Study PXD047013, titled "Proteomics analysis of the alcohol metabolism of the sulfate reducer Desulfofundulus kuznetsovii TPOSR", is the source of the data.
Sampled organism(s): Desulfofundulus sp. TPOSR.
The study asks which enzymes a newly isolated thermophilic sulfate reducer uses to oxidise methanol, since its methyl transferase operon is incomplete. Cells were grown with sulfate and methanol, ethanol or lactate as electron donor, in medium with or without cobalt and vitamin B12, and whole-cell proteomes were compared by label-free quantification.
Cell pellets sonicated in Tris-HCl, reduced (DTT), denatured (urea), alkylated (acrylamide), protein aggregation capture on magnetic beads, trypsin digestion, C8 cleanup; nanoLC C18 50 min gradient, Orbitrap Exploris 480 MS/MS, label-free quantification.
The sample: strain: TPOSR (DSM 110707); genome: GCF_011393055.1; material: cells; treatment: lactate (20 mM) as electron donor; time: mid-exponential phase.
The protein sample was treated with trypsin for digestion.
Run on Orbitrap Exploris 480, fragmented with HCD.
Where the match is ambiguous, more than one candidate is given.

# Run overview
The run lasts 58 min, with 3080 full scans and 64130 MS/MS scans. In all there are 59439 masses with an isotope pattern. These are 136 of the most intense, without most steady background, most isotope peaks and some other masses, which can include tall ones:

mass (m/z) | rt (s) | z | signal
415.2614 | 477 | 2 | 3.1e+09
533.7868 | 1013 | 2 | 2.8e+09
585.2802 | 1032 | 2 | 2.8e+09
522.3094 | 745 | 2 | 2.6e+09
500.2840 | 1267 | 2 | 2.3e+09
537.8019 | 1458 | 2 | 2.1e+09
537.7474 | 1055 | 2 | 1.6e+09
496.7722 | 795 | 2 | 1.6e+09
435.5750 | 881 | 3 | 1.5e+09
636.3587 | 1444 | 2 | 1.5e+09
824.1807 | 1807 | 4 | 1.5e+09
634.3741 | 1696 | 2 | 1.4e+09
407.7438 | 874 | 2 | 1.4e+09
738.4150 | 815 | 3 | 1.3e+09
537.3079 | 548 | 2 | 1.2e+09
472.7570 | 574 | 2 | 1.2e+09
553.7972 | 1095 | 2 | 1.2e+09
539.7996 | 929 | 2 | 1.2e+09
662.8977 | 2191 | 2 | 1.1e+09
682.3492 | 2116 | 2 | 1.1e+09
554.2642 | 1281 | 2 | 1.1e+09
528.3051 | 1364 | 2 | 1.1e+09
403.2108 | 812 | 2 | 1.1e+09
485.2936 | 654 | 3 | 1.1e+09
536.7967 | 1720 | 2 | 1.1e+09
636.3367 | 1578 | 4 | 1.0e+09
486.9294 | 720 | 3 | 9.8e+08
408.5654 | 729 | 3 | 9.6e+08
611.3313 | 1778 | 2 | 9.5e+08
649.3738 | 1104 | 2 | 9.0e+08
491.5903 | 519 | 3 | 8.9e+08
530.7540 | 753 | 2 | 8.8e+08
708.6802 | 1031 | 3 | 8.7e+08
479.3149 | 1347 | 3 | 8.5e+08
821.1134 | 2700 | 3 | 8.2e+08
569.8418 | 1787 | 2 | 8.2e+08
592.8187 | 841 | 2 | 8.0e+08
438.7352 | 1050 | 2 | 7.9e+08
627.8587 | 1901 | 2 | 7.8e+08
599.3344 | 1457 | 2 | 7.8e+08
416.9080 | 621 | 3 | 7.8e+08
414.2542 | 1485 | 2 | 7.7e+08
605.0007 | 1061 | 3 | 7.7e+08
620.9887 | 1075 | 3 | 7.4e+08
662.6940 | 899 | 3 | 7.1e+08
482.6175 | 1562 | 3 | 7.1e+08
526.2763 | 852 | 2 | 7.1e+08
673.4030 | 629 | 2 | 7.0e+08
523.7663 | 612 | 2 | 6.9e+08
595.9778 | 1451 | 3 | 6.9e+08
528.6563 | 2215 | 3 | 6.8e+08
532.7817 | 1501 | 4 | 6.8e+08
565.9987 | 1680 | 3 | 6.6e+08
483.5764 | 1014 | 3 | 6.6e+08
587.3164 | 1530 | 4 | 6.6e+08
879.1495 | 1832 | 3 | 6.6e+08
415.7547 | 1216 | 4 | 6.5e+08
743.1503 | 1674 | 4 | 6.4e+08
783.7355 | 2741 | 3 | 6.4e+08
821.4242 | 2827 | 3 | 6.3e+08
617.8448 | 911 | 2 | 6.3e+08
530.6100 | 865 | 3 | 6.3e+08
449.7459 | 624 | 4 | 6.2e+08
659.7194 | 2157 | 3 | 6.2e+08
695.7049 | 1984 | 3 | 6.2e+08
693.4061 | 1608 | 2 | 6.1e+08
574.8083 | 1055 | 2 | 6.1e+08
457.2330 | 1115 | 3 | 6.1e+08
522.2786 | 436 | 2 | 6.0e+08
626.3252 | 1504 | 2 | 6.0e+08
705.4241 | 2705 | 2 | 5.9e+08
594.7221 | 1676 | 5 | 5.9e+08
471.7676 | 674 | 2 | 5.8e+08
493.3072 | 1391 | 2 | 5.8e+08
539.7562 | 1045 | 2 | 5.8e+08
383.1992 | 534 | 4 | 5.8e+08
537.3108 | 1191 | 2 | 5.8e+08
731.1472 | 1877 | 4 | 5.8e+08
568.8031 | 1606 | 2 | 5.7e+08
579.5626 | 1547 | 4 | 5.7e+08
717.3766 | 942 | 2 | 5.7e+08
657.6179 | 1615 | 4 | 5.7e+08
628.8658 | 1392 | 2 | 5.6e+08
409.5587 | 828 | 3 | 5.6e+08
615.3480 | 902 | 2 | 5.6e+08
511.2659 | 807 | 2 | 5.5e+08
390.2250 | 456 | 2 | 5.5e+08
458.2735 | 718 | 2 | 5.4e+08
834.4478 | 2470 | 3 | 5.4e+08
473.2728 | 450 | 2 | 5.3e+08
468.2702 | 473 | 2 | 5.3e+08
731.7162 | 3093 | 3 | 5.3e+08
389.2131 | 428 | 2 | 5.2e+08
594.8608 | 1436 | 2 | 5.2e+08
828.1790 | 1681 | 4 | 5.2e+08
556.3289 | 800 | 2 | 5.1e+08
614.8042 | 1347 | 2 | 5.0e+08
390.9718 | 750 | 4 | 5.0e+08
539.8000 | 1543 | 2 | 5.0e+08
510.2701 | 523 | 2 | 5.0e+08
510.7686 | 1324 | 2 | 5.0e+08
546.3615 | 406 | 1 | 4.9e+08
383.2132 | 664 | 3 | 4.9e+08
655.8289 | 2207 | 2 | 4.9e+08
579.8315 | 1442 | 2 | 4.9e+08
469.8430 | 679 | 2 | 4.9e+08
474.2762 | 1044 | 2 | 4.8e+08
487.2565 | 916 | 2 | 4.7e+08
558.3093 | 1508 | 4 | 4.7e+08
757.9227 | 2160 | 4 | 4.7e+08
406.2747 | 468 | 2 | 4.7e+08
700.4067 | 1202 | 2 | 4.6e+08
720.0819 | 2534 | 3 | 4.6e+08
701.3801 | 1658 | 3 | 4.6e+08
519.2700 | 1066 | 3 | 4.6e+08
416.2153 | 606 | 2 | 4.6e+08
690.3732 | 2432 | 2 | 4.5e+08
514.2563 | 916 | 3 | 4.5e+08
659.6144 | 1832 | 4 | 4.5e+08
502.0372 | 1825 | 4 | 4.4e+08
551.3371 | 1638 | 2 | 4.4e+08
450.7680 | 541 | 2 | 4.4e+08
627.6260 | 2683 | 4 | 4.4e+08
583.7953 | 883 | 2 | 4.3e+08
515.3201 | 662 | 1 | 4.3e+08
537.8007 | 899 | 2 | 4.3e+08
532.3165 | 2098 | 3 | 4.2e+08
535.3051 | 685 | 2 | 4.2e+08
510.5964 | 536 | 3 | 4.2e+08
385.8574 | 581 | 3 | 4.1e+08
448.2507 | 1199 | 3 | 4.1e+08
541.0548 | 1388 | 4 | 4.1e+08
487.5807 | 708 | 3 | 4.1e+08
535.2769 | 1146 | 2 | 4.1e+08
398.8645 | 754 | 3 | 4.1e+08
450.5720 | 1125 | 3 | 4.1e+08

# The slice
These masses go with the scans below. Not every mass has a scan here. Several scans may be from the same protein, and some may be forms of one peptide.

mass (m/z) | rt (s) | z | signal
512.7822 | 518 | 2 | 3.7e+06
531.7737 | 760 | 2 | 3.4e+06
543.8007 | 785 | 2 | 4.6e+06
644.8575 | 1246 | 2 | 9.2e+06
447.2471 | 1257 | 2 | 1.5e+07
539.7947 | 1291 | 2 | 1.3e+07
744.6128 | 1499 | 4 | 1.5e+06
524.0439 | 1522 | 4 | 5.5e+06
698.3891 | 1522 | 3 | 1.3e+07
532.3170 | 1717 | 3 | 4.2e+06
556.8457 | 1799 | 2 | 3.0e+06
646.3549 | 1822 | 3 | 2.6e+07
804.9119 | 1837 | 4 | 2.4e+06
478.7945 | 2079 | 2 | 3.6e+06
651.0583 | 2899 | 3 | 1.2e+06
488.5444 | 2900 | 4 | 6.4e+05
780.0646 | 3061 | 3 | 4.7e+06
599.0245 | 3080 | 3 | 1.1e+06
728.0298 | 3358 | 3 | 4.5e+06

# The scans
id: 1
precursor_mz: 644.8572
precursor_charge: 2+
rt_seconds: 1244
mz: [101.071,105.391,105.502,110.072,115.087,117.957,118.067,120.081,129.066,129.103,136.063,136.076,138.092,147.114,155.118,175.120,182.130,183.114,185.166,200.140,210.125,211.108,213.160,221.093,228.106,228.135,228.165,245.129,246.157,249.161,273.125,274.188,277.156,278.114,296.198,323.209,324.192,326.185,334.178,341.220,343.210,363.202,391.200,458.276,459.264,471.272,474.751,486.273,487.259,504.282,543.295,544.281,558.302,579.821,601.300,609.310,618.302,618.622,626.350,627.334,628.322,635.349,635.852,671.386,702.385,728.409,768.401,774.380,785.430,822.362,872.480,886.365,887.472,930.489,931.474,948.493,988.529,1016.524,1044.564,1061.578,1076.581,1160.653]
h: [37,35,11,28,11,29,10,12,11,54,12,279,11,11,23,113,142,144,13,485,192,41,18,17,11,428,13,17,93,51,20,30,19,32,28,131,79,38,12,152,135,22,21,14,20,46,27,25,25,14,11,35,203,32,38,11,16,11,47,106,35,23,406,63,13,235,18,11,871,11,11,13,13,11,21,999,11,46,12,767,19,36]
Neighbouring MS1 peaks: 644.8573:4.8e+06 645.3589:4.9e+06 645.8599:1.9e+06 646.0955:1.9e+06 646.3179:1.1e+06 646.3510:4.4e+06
Peptide call: QVIYGGLSQPAR
Probability: 99%
Competing matches: -
Identified fragments: y9 (948.49), y8 (785.43), y10 (1061.58), a2 (200.14), b2 (228.14), precursor-H2O²⁺ (635.85), immonium Y (136.08), y7 (728.41), y5 (558.30), b2-H2O (210.13), b3 (341.22), y3 (343.21), b3-H2O (323.21), y1 (175.12), y2 (246.16), b3-NH3 (324.19), y6 (671.39), internal IY-CO (249.16), y4 (471.27), b2-NH3 (211.11), b6-NH3 (601.30), y3-NH3 (326.19), a1 (101.07), y11 (1160.65), b5-NH3 (544.28), internal YGG (278.11), y9²⁺ (474.75), b4-H2O (486.27), b4-NH3 (487.26), y9-NH3 (931.47), internal IYGG (391.20), internal IY (277.16), y8-NH3 (768.40), internal VI (213.16), internal YG (221.09), b4 (504.28), internal VI-CO (185.17), internal IYG (334.18), b5-H2O (543.30), y9-H2O (930.49)

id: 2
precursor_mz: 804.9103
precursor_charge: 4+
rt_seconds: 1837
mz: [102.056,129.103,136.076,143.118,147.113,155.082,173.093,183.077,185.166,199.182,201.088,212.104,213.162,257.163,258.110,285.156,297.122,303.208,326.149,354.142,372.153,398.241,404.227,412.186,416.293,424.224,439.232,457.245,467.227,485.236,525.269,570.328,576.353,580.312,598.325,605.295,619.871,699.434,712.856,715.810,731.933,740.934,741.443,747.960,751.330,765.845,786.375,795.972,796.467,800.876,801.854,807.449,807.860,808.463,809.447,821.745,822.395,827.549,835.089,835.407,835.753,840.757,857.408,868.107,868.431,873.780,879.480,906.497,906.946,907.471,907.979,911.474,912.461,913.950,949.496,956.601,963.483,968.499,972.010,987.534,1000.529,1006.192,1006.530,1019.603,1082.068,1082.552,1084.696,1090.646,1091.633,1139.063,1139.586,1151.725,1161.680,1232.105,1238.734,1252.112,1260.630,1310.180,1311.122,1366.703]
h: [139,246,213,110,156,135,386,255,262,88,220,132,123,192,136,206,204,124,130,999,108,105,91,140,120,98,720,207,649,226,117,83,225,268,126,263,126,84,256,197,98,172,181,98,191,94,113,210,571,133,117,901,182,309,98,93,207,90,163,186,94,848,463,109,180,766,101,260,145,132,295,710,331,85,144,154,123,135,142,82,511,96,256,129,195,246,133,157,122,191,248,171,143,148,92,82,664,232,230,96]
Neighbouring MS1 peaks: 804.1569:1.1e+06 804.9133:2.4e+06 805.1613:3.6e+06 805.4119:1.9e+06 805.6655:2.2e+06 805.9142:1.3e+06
Peptide call: EAGGGIIVGGENYGQGSSREHAALVPMYLGVK
Probability: 99%
Competing matches: -
Identified fragments: b5-H2O (354.14), y7 (807.45), y24³⁺ (840.76), y25³⁺ (873.78), y26³⁺ (911.47), y24²⁺ (1260.63), b6-H2O (467.23), y19²⁺ (1000.53), a2 (173.09), y17²⁺ (907.98), b7-H2O (580.31), internal IV-CO (185.17), y30³⁺+i (1006.53), b2-H2O (183.08), y1-H2O (129.10), y25²⁺ (1310.18), b27-NH3²⁺ (1311.12), b6 (485.24), b2 (201.09), immonium Y (136.08), a6 (457.25), internal GGGI (285.16), b4-H2O (297.12), y20²⁺ (1082.07), y21²⁺ (1139.06), y10 (1090.65), y1 (147.11), y23²⁺ (1232.11), y11 (1161.68), y18²⁺ (972.01), a1 (102.06), b3 (258.11), y9 (1019.60), b7 (598.33), y3 (303.21), internal IV (213.16), y4 (416.29), b5 (372.15), y16²⁺ (879.48), y26²⁺ (1366.70), y30³⁺ (1006.19), y23³⁺ (821.75), y7²⁺ (404.23), a7 (570.33), y24-NH3²⁺ (1252.11)

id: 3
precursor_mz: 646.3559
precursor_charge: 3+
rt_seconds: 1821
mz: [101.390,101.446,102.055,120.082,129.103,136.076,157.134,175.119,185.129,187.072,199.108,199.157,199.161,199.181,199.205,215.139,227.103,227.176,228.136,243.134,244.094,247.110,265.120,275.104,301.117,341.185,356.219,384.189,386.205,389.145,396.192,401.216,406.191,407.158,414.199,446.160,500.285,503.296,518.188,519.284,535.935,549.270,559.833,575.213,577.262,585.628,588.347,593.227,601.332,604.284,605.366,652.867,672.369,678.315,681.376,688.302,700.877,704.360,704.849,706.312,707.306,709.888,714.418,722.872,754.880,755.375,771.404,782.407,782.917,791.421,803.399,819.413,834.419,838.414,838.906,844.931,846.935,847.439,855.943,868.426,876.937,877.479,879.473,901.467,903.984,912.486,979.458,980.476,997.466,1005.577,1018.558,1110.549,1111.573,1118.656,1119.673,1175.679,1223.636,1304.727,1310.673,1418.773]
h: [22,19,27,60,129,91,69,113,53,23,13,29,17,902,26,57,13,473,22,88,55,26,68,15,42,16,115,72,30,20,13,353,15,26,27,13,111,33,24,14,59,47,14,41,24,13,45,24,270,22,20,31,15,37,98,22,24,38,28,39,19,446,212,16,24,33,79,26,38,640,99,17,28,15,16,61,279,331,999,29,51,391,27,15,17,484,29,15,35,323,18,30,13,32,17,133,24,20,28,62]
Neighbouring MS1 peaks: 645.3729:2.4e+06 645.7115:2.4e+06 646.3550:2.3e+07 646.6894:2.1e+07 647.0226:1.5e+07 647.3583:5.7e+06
Peptide call: ILEYGGEGIKYLTVPER
Probability: 99%
Competing matches: -
Identified fragments: y15²⁺ (855.94), a2 (199.18), y14²⁺ (791.42), y16²⁺ (912.49), b2 (227.18), y13²⁺ (709.89), y7 (877.48), y3 (401.22), y15-H2O²⁺+i (847.44), y8 (1005.58), y15-H2O²⁺ (846.94), y5 (601.33), y6 (714.42), y10 (1175.68), b3 (356.22), y1 (175.12), y4 (500.29), y12²⁺ (681.38), immonium Y (136.08), internal LE (243.13), y3-NH3 (384.19), y13 (1418.77), internal LT (215.14), internal GGE (244.09), y10²⁺ (588.35), internal GGEG (301.12), y8²⁺ (503.30), y9 (1118.66), y11²⁺ (652.87), immonium E (102.06), internal EYGG (407.16), b11 (1223.64), y13-H2O²⁺ (700.88), internal GE (187.07), y11 (1304.73), y12-H2O²⁺ (672.37), y9²⁺ (559.83), b4 (519.28), internal PE (227.10), internal PE-CO (199.11)

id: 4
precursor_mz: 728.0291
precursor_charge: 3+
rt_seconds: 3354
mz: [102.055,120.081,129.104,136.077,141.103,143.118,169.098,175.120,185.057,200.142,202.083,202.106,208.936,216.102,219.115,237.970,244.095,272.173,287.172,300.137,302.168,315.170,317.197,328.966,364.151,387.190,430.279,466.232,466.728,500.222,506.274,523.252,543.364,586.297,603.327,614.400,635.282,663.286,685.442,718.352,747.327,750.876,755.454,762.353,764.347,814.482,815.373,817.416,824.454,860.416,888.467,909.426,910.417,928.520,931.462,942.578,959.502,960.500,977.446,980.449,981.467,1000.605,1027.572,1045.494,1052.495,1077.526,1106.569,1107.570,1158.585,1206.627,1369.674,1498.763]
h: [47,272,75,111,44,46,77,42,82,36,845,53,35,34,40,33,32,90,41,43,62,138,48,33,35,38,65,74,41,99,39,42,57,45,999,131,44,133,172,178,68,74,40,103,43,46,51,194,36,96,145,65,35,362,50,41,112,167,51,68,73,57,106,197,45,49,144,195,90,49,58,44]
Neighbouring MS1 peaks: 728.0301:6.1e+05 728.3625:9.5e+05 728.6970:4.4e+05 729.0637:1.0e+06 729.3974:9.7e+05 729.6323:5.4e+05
Peptide call: SNIPAMAEYVFAAVDPSFPR
Probability: 99%
Competing matches: -
Identified fragments: y5 (603.33), b2 (202.08), immonium F (120.08), y10+i (1107.57), y7 (817.42), y6 (718.35), y8 (888.47), y10 (1106.57), b3 (315.17), internal PAMAEY (663.29), y9 (959.50), immonium Y (136.08), internal PAMAE (500.22), y2 (272.17), b2-NH3 (185.06), internal PA (169.10), b5-NH3 (466.23), y5²⁺ (302.17), b9 (977.45), immonium E (102.06), y5-NH3 (586.30), internal PA-CO (141.10), internal PAM (300.14), y1 (175.12), a3 (287.17), internal FA (219.12), y4 (506.27), internal AEY (364.15)

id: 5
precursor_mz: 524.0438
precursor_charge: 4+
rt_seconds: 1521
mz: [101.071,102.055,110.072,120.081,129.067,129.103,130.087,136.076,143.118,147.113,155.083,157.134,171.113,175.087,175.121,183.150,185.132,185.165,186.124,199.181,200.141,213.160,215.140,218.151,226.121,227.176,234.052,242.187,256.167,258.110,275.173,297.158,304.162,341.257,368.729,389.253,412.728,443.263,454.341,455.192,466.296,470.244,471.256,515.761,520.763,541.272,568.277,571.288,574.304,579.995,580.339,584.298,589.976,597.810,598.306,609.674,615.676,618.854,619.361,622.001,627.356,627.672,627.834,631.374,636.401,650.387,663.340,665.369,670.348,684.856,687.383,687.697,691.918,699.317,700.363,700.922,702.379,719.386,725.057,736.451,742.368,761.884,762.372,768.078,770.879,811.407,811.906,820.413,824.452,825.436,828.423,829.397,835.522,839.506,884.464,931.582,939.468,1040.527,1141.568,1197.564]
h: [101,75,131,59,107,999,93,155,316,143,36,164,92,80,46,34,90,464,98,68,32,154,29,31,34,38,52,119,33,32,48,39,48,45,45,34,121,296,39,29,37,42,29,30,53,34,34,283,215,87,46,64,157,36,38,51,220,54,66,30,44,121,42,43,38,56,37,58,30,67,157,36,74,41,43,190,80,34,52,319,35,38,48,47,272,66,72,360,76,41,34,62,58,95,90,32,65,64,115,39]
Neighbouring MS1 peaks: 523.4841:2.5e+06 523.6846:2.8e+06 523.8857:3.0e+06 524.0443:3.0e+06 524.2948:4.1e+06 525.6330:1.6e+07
Peptide call: VLIKVGDNITTDHIMPAGAK
Probability: 99%
Competing matches: -
Identified fragments: y1-H2O (129.10), a2 (185.17), y16²⁺ (820.41), y5 (443.26), y11²⁺ (571.29), y15²⁺ (770.88), y6 (574.30), y7 (687.38), y17³⁺ (589.98), b2 (213.16), y1 (147.11), immonium H (110.07), y18³⁺ (627.67), y8²⁺ (412.73), internal IK (242.19), y11 (1141.57), internal AG (129.07), internal AG-CO (101.07), b8 (839.51), y1-NH3 (130.09), y17²⁺ (884.46), y8 (824.45), y16-NH3²⁺ (811.91), internal LI-CO (199.18), y13²⁺ (684.86), y16-H2O²⁺ (811.41), y9 (939.47), y10 (1040.53), y19³⁺ (665.37), y10²⁺ (520.76), y3 (275.17), y15-NH3²⁺ (762.37), internal IKV (341.26), y9²⁺ (470.24), y12²⁺ (627.83), internal PAGA (297.16), b4 (454.34), y15-H2O²⁺ (761.88), internal LI (227.18), y14²⁺ (742.37), internal PAG (226.12), y2-H2O (200.14), y2 (218.15), internal TTDH (455.19), internal IT (215.14)

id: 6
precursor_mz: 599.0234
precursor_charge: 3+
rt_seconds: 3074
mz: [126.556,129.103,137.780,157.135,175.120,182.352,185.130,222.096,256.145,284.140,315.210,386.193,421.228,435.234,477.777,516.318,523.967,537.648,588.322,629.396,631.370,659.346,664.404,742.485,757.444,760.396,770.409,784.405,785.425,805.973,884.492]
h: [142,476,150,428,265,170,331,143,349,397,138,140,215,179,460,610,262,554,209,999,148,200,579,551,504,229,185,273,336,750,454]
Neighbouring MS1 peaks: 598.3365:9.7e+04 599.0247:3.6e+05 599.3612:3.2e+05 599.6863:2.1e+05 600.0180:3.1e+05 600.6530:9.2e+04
Peptide call: LAPWATAKDVILEVLR
Probability: 90%
Competing matches: -
Identified fragments: y5 (629.40), y14²⁺ (805.97), y4 (516.32), y12²⁺ (664.40), y14³⁺ (537.65), y6 (742.49), y13²⁺ (757.44), a2 (157.14), internal PW (284.14), internal PW-CO (256.15), b2 (185.13), y1 (175.12), b12-H2O²⁺ (631.37)

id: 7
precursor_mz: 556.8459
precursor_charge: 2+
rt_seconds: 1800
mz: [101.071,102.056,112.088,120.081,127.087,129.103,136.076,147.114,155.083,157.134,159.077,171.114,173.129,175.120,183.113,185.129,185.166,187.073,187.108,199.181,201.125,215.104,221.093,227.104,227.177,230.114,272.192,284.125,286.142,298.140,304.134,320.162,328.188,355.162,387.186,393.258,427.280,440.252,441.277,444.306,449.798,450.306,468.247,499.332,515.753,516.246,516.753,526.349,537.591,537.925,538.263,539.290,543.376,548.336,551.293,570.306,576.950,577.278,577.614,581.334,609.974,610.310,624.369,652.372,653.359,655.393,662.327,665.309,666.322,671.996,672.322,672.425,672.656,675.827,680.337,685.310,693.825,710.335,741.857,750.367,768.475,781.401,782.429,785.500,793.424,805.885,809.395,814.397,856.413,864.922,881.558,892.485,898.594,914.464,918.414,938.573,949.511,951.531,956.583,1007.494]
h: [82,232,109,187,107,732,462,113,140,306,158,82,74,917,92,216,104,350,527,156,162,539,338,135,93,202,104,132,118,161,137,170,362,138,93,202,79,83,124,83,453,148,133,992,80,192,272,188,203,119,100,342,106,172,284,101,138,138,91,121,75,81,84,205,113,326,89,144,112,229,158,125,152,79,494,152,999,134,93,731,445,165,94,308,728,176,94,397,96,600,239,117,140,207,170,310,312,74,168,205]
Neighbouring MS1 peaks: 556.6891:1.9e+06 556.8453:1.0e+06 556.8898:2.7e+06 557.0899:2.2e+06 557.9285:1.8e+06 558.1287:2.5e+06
Peptide call: DVILEVLRR
Probability: 99%
Competing matches: -
Identified fragments: y8²⁺ (499.33), y1 (175.12), b2 (215.10), a2 (187.11), y7²⁺ (449.80), y6-NH3 (768.48), b3 (328.19), y5-NH3 (655.39), b8 (938.57), y6 (785.50), y7-NH3 (881.56), immonium E (102.06), y6²⁺ (393.26), y4-NH3 (526.35), precursor-NH3²⁺ (548.34), y7 (898.59), y5 (672.43), b4 (441.28), immonium R-NH3 (112.09), y4 (543.38), y4²⁺ (272.19), y3 (444.31), y3-NH3 (427.28)

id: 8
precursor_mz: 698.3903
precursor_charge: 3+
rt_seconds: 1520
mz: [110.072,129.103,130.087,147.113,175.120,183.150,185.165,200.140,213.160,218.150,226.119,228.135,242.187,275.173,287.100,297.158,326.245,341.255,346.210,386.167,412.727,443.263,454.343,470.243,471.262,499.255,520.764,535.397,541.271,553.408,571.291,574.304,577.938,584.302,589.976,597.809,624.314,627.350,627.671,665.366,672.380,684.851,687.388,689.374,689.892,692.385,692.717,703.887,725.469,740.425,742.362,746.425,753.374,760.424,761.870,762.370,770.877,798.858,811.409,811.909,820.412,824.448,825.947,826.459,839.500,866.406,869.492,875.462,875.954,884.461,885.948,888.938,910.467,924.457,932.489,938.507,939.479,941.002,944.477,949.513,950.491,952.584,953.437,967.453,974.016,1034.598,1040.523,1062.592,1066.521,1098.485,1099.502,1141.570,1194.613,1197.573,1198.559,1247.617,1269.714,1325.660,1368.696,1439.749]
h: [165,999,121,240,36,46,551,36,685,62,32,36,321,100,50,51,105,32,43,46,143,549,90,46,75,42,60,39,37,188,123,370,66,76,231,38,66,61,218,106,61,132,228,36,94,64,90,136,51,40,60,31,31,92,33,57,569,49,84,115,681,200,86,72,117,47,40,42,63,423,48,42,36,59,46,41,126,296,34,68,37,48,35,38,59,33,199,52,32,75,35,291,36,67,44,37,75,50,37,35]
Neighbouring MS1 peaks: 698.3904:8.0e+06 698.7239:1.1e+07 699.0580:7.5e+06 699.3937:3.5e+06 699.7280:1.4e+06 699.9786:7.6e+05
The same neutral mass as scan 5, in a different charge state and at about the same time. Recurring here: scan 5's y13²⁺, y14²⁺, y15²⁺, y16²⁺, y17²⁺, y17³⁺, y18³⁺ and y19³⁺.
Peptide call: VLIKVGDNITTDHIMPAGAK
Probability: 99%
Competing matches: -
Identified fragments: y1-H2O (129.10), b2 (213.16), y16²⁺ (820.41), y15²⁺ (770.88), a2 (185.17), y5 (443.26), y17²⁺ (884.46), y6 (574.30), internal IK (242.19), y18²⁺ (941.00), y11 (1141.57), y1 (147.11), y17³⁺ (589.98), y7 (687.39), y18³⁺ (627.67), y8 (824.45), y10 (1040.52), b5 (553.41), immonium H (110.07), y8²⁺ (412.73), b13²⁺ (703.89), y13²⁺ (684.85), y9 (939.48), y11²⁺ (571.29), y1-NH3 (130.09), b8 (839.50), y16-H2O²⁺+i (811.91), y19³⁺ (665.37), b3 (326.25), y3 (275.17), b14²⁺ (760.42), b4 (454.34), precursor-NH3³⁺ (692.72), b15²⁺ (825.95), y16-H2O²⁺ (811.41), b12 (1269.71), precursor-H2O³⁺ (692.39), y17-NH3²⁺ (875.95), y2 (218.15), y14²⁺ (742.36), y10²⁺ (520.76), b19²⁺ (974.02), y15-NH3²⁺ (762.37), internal PAGA (297.16), internal GDN (287.10), b9 (952.58), internal VGDN (386.17), y9²⁺ (470.24), y18-NH3²⁺ (932.49), y4 (346.21), y17-H2O²⁺ (875.46), b18²⁺ (938.51), b5-H2O (535.40), y13 (1368.70), y2-H2O (200.14), internal NI (228.14), y15-H2O²⁺ (761.87), internal PAG (226.12), internal IKV (341.26)

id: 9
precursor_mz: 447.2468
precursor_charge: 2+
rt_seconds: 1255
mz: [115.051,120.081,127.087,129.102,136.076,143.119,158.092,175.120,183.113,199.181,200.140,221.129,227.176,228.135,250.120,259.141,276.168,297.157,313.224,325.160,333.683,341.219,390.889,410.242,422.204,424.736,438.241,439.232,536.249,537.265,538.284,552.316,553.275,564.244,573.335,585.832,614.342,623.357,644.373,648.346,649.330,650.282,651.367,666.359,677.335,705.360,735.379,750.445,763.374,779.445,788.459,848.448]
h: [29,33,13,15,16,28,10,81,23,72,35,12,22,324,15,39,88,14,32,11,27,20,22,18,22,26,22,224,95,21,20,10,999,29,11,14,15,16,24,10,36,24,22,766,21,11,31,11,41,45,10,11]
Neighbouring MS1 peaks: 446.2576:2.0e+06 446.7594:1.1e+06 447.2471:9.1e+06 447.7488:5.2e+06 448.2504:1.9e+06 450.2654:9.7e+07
Peptide call: GGLLNYTR
Probability: 99%
Competing matches: -
Identified fragments: y4 (553.28), y5 (666.36), b3 (228.14), y3 (439.23), y4-NH3 (536.25), y2 (276.17), y1 (175.12), internal LL-CO (199.18), y6 (779.45), y2-NH3 (259.14), y5-NH3 (649.33), a3 (200.14), a4 (313.22), b2 (115.05), y5²⁺ (333.68), internal LL (227.18), y3-NH3 (422.20), precursor-H2O²⁺ (438.24), b4 (341.22), immonium Y (136.08), y5-H2O (648.35), y1-NH3 (158.09)

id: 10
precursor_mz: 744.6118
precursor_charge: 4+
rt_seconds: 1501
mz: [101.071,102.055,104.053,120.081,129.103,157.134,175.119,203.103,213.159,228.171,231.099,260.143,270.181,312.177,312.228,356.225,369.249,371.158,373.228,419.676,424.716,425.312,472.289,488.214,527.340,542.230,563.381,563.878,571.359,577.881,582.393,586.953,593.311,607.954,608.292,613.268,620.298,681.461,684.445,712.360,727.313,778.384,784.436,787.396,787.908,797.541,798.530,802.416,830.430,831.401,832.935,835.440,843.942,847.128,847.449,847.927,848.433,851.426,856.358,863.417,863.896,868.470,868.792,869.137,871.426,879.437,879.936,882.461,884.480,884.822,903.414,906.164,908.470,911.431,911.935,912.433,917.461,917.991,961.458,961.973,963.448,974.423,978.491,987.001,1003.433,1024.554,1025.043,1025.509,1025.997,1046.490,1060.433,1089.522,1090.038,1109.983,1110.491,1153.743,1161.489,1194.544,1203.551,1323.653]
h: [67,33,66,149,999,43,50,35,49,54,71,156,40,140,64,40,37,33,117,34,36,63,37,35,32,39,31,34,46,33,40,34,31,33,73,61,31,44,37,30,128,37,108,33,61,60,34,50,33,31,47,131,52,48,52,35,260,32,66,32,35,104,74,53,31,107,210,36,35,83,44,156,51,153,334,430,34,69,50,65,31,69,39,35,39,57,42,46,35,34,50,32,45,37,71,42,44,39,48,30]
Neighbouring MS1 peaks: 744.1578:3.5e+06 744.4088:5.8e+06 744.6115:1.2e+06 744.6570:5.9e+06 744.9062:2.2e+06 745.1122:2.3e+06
Peptide call: VKTELSVSYVDHNTLQTGFENADDHR
Probability: 99%
Competing matches: -
Identified fragments: immonium F (120.08), y2 (312.18), y6 (727.31), y19²⁺+i (1110.49), immonium Q (101.07), y7 (856.36), y5 (613.27), b2 (228.17), b15²⁺ (843.94), y9 (1060.43), y1 (175.12), y10 (1161.49), b18-NH3²⁺ (978.49), y8 (1003.43), y4 (542.23), y21-NH3²⁺ (1194.54), y19²⁺ (1109.98), b14-H2O²⁺ (778.38), b18²⁺ (987.00), y7-H2O²⁺ (419.68), b14²⁺ (787.40), immonium E (102.06)

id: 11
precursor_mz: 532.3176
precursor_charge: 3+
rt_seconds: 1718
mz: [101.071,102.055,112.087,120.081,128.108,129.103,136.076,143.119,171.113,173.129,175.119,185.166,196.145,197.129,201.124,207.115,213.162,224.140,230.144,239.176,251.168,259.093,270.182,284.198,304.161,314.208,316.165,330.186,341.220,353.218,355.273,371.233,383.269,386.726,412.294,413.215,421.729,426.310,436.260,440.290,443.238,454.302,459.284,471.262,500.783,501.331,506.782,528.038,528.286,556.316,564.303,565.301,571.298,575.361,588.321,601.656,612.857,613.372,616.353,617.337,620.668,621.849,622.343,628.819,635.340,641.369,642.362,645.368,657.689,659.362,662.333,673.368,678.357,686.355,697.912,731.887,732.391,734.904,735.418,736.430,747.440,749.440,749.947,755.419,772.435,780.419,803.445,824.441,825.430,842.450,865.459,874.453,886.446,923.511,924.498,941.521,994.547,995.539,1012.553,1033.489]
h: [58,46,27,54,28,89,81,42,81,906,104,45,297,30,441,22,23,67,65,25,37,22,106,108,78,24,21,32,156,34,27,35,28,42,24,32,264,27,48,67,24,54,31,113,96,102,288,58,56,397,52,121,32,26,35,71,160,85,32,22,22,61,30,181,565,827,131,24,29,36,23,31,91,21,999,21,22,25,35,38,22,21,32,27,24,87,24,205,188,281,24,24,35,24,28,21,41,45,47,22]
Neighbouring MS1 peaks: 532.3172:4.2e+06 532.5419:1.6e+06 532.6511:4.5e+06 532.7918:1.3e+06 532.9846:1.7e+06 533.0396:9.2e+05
Peptide call: TVIGLVAVPEDGRLR
Probability: 99%
Competing matches: -
Identified fragments: y13²⁺ (697.91), a2 (173.13), y12²⁺ (641.37), b2 (201.12), y10²⁺ (556.32), y9²⁺ (506.78), y7 (842.45), y7²⁺ (421.73), y7-H2O (824.44), y7-NH3 (825.43), y11²⁺ (612.86), internal GLVA (341.22), y8²⁺ (471.26), internal IGL (284.20), internal VIG (270.18), y1 (175.12), y4 (501.33), internal IG (171.11), y9 (1012.55), immonium E (102.06), internal VI-CO (185.17), y9-NH3 (995.54), internal IG-CO (143.12), y9-H2O (994.55), y4²⁺ (251.17), b4 (371.23), b4-H2O (353.22), y7-NH3²⁺ (413.22), y5 (616.35), internal VP (197.13), y8-NH3 (924.50), internal VIGL (383.27), immonium R-NH3 (112.09), y8-H2O (923.51), b3 (314.21), b13-H2O²⁺ (645.37), internal VI (213.16), y14²⁺ (747.44), y8 (941.52)

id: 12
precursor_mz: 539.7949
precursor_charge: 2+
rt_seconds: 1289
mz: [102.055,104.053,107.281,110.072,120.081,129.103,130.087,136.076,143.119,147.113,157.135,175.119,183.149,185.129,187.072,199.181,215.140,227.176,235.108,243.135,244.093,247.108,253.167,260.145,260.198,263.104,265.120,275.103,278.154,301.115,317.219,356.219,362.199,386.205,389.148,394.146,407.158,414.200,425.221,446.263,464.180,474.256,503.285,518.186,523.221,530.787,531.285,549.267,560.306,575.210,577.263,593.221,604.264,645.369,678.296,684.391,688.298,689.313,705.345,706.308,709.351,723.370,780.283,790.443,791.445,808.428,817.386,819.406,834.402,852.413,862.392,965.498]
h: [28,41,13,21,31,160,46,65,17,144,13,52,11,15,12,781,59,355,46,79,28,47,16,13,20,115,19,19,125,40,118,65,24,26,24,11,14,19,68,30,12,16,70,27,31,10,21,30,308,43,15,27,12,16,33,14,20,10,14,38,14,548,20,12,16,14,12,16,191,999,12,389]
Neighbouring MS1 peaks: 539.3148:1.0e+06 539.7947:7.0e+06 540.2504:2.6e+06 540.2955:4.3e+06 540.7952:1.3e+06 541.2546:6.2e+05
Against scan 3, this peptide measures about 858.47 Da lighter. Shared peaks include that scan's b2 and b3. Moved by the same mass: that scan's y11 to 446.26 (y4 here), y13 to 560.31 (y6 here).
Peptide call: ILEYGGEGIK
Probability: 99%
Competing matches: -
Identified fragments: y8 (852.41), a2 (199.18), y7 (723.37), y9 (965.50), b2 (227.18), y6 (560.31), y8-H2O (834.40), y1-H2O (129.10), y1 (147.11), y3 (317.22), internal LE (243.14), y5 (503.29), b3 (356.22), immonium Y (136.08), internal LE-CO (215.14), y1-NH3 (130.09), internal GGEG (301.12), y4 (446.26), internal GGE (244.09), immonium E (102.06), precursor-NH3²⁺ (531.29), y2 (260.20), internal EYGG (407.16), internal GE (187.07), precursor-H2O²⁺ (530.79)

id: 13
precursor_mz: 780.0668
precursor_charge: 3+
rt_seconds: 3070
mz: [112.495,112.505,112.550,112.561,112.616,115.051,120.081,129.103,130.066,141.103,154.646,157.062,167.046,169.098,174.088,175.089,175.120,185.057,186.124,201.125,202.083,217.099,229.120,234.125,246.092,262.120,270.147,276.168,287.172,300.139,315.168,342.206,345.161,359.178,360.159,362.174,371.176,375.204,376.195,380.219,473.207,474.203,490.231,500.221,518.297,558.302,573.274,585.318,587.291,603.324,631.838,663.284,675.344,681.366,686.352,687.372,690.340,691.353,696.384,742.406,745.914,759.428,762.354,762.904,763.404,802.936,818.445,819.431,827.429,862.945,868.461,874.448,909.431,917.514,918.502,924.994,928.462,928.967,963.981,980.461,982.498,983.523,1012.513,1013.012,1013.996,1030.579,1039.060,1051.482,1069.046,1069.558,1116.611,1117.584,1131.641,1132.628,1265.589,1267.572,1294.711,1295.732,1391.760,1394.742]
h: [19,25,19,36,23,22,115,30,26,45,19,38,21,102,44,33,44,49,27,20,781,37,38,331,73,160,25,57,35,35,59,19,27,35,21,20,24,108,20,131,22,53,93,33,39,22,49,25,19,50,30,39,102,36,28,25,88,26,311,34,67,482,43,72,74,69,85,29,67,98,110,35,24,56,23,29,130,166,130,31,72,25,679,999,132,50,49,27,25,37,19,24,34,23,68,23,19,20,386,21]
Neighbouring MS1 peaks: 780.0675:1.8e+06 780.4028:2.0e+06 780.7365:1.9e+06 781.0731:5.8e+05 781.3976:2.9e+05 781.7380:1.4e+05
Compared with scan 4, this peptide measures about 156.11 Da heavier. The peaks in common include scan 4's b2, b3 and y1. Shifted by that mass, divided by the ion's charge: scan 4's y5 to 759.43 (y6 here), y5²⁺ to 380.22 (y6²⁺ here), y6 to 874.45 (y7 here).
Peptide call: SNIPAMAEYVFAAVDPSFPRR
Probability: 99%
Competing matches: -
Identified fragments: y18²⁺+i (1013.01), b2 (202.08), y18²⁺ (1012.51), y6 (759.43), y16²⁺+i (928.97), y6²⁺ (380.22), y17²⁺ (963.98), y16²⁺ (928.46), immonium F (120.08), y18³⁺ (675.34), y15²⁺ (862.95), y13²⁺+i (763.40), y13²⁺ (762.90), y14²⁺ (827.43), b3 (315.17), b2-NH3 (185.06), y1 (175.12), a2 (174.09), internal PAMAEY (663.28), y12²⁺ (681.37), a3 (287.17), internal PAM (300.14), y7 (874.45), y6-NH3 (742.41), internal PAMAE (500.22), y11²⁺ (631.84), y19²⁺ (1069.05), internal PSFPR (585.32), internal PAMA (371.18), y10²⁺ (558.30)
Apparently also in the isolation window: NFLDIMNVPYTIVKGDLETR/3 at m/z 780.08, with b2 (262.12), y2 (276.17), b3 (375.20), b4 (490.23), y4 (518.30), y6 (690.34), y7 (818.45), y8 (917.51), y10 (1131.64), y11 (1294.71), y12 (1391.76)

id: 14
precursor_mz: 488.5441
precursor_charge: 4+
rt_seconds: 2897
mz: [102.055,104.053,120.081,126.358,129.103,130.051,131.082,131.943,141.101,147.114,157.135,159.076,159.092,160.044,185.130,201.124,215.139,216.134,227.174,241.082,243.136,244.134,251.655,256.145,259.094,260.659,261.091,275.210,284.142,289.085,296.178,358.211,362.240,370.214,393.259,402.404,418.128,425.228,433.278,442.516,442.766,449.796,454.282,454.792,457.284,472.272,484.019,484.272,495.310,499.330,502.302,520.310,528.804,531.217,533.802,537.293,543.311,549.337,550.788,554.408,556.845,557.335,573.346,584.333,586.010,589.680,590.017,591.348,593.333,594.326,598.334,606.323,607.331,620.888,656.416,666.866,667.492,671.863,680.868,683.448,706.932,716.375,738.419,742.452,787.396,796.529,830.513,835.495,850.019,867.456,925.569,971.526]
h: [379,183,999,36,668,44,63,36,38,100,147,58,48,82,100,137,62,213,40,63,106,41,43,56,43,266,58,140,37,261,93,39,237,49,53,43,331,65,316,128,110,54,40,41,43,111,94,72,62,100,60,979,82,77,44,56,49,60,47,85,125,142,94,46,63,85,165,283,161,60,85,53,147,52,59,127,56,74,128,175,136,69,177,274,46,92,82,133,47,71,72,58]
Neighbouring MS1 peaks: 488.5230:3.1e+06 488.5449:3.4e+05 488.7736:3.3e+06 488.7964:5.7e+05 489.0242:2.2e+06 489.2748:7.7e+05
Against scan 6, the neutral mass is about 156.10 Da heavier. Shared peaks include scan 6's b2. Moved by the same mass, divided by the ion's charge: that scan's y12²⁺ to 742.45 (y13²⁺ here), y13²⁺ to 835.50 (y14²⁺ here), y14³⁺ to 589.68 (y15³⁺ here).
Peptide call: LAPWATAKDVILEVLRR
Probability: 90%
Competing matches: -
Identified fragments: immonium E (102.06), y13²⁺ (742.45), y15³⁺+i (590.02), a2 (157.14), y14³⁺ (557.34), y12²⁺ (706.93), y14²⁺ (835.50), y15⁴⁺ (442.52), y9²⁺ (556.85), y15⁴⁺+i (442.77), b2 (185.13), y8²⁺ (499.33), y15³⁺ (589.68), y13³⁺ (495.31), y11²⁺ (656.42), y7²⁺ (449.80), y6²⁺ (393.26), y10²⁺ (620.89), immonium W (159.09)

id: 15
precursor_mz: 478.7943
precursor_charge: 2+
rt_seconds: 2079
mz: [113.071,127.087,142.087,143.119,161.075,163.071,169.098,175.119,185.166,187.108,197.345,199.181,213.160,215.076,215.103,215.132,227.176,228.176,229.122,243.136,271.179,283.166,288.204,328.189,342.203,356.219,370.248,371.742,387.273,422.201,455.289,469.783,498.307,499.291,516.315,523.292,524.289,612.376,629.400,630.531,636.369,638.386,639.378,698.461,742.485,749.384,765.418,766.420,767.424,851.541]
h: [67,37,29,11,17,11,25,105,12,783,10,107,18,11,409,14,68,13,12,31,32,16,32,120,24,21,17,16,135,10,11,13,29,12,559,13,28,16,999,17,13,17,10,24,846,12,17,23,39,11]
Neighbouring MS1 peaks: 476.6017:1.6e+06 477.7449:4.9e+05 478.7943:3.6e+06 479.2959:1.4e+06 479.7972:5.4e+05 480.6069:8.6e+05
Against scan 7, the neutral mass is about 156.10 Da lighter. Recurring here: that scan's b2, b3 and y1. Shifted by that mass: scan 7's y3 to 288.20 (y2 here), y4 to 387.27 (y3 here), y5 to 516.32 (y4 here), y6 to 629.40 (y5 here), y7 to 742.49 (y6 here).
Peptide call: DVILEVLR
Probability: 99%
Competing matches: -
Identified fragments: y5 (629.40), y6 (742.49), a2 (187.11), y4 (516.32), b2 (215.10), y3 (387.27), b3 (328.19), internal IL-CO (199.18), y1 (175.12), internal IL (227.18), y2 (288.20), y2-NH3 (271.18), internal LE (243.14), y4-H2O (498.31), internal LEV (342.20), internal ILE (356.22), internal VI (213.16), y3-NH3 (370.25), y5-NH3 (612.38), y6²⁺ (371.74), y4-NH3 (499.29), internal VI-CO (185.17), internal VILE (455.29)

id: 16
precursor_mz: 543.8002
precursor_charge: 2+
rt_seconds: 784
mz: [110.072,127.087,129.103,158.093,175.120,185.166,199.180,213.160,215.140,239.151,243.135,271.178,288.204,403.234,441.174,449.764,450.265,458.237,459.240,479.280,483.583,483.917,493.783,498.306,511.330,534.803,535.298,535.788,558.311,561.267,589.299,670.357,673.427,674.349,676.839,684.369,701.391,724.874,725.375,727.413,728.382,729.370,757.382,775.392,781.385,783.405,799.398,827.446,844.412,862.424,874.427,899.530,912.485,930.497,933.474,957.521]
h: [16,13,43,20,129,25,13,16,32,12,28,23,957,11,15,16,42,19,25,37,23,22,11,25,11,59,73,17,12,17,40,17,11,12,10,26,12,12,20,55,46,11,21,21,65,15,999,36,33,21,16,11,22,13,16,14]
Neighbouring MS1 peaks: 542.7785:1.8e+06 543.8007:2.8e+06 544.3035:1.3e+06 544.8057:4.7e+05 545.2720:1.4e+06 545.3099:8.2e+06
Peptide call: ELVRGEDIR
Probability: 98%
Competing matches: -
Identified fragments: b7 (799.40), y2 (288.20), y1 (175.12), b7-H2O (781.39), y5 (589.30), y8²⁺ (479.28), y7-NH3 (827.45), a2 (215.14), b2 (243.14), b6 (684.37), b4 (498.31), internal LV-CO (185.17), y2-NH3 (271.18), b8 (912.49), y1-NH3 (158.09), internal LV (213.16), y3 (403.23)

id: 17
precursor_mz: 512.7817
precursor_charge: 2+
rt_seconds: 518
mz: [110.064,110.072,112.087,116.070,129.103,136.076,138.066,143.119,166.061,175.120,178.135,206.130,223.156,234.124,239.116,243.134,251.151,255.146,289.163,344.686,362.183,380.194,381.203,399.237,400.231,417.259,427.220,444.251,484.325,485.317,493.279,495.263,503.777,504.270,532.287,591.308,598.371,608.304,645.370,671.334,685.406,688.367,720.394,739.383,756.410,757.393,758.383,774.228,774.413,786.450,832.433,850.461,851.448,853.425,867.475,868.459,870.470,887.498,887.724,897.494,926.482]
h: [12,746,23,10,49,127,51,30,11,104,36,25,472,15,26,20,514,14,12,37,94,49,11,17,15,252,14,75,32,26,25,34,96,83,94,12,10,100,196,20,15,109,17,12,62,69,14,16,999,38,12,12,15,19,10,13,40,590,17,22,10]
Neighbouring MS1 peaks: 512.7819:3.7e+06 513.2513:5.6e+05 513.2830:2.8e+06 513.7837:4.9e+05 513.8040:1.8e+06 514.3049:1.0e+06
Peptide call: HLELDKNR
Probability: 99%
Competing matches: -
Identified fragments: y6 (774.41), immonium H (110.07), y7 (887.50), b2 (251.15), a2 (223.16), y3 (417.26), y5 (645.37), y1 (175.12), b5 (608.30), precursor-H2O²⁺ (503.78), y4 (532.29), b3-H2O (362.18), precursor-NH3²⁺ (504.27), y7²⁺ (444.25), y6-NH3 (757.39), y6-H2O (756.41), b3 (380.19), y7-NH3 (870.47), b4 (493.28), immonium R-NH3 (112.09), internal LE (243.13), y3-NH3 (400.23), y2 (289.16), b7-H2O (832.43)

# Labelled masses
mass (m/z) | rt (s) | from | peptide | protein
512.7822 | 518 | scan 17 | HLELDKNR | Cell division protein FtsA (A0A1M6AJ47)
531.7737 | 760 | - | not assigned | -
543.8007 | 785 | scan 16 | ELVRGEDIR | Cell division protein FtsA (A0A1M6AJ47)
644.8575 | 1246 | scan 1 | QVIYGGLSQPAR | Cell division protein FtsA (A0A1M6AJ47)
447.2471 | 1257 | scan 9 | GGLLNYTR | Aconitase (A0A1M6G4Z4)
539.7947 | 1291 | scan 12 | ILEYGGEGIK | Aconitase (A0A1M6G4Z4)
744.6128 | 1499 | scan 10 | VKTELSVSYVDHNTLQTGFENADDHR | Aconitase (A0A1M6G4Z4)
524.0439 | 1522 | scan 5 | VLIKVGDNITTDHIMPAGAK | Aconitase (A0A1M6G4Z4)
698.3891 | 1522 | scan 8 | VLIKVGDNITTDHIMPAGAK | Aconitase (A0A1M6G4Z4)
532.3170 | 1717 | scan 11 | TVIGLVAVPEDGRLR | Cell division protein FtsA (A0A1M6AJ47)
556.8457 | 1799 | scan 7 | DVILEVLRR | Aconitase (A0A1M6G4Z4)
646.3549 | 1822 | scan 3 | ILEYGGEGIKYLTVPER | Aconitase (A0A1M6G4Z4)
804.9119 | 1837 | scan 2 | EAGGGIIVGGENYGQGSSREHAALVPMYLGVK | Aconitase (A0A1M6G4Z4)
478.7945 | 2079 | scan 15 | DVILEVLR | Aconitase (A0A1M6G4Z4)
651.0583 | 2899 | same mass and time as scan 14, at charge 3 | LAPWATAKDVILEVLRR | Aconitase (A0A1M6G4Z4)
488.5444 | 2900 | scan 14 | LAPWATAKDVILEVLRR | Aconitase (A0A1M6G4Z4)
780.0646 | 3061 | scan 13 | SNIPAMAEYVFAAVDPSFPRR | Aconitase (A0A1M6G4Z4)
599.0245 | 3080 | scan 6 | LAPWATAKDVILEVLR | Aconitase (A0A1M6G4Z4)
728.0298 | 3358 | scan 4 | SNIPAMAEYVFAAVDPSFPR | Aconitase (A0A1M6G4Z4)

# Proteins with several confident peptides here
- Scans 1, 11, 16 and 17: 4 peptides of Cell division protein FtsA (SAMN02745219_00166, A0A1M6AJ47, Desulfofundulus thermosubterraneus). These scans cover residues 20-34, 271-279, 345-352 and 447-458 of its 691 residues.
- Scans 2, 3, 4, 5, 6, 7, 8, 9, 10, 12, 13, 14 and 15: 12 peptides of Aconitase (SAMN02745219_01632, A0A1M6G4Z4, Desulfofundulus thermosubterraneus). These scans cover residues 54-79, 165-181, 191-207, 469-488, 494-514, 517-548 and 631-638 of its 640 residues.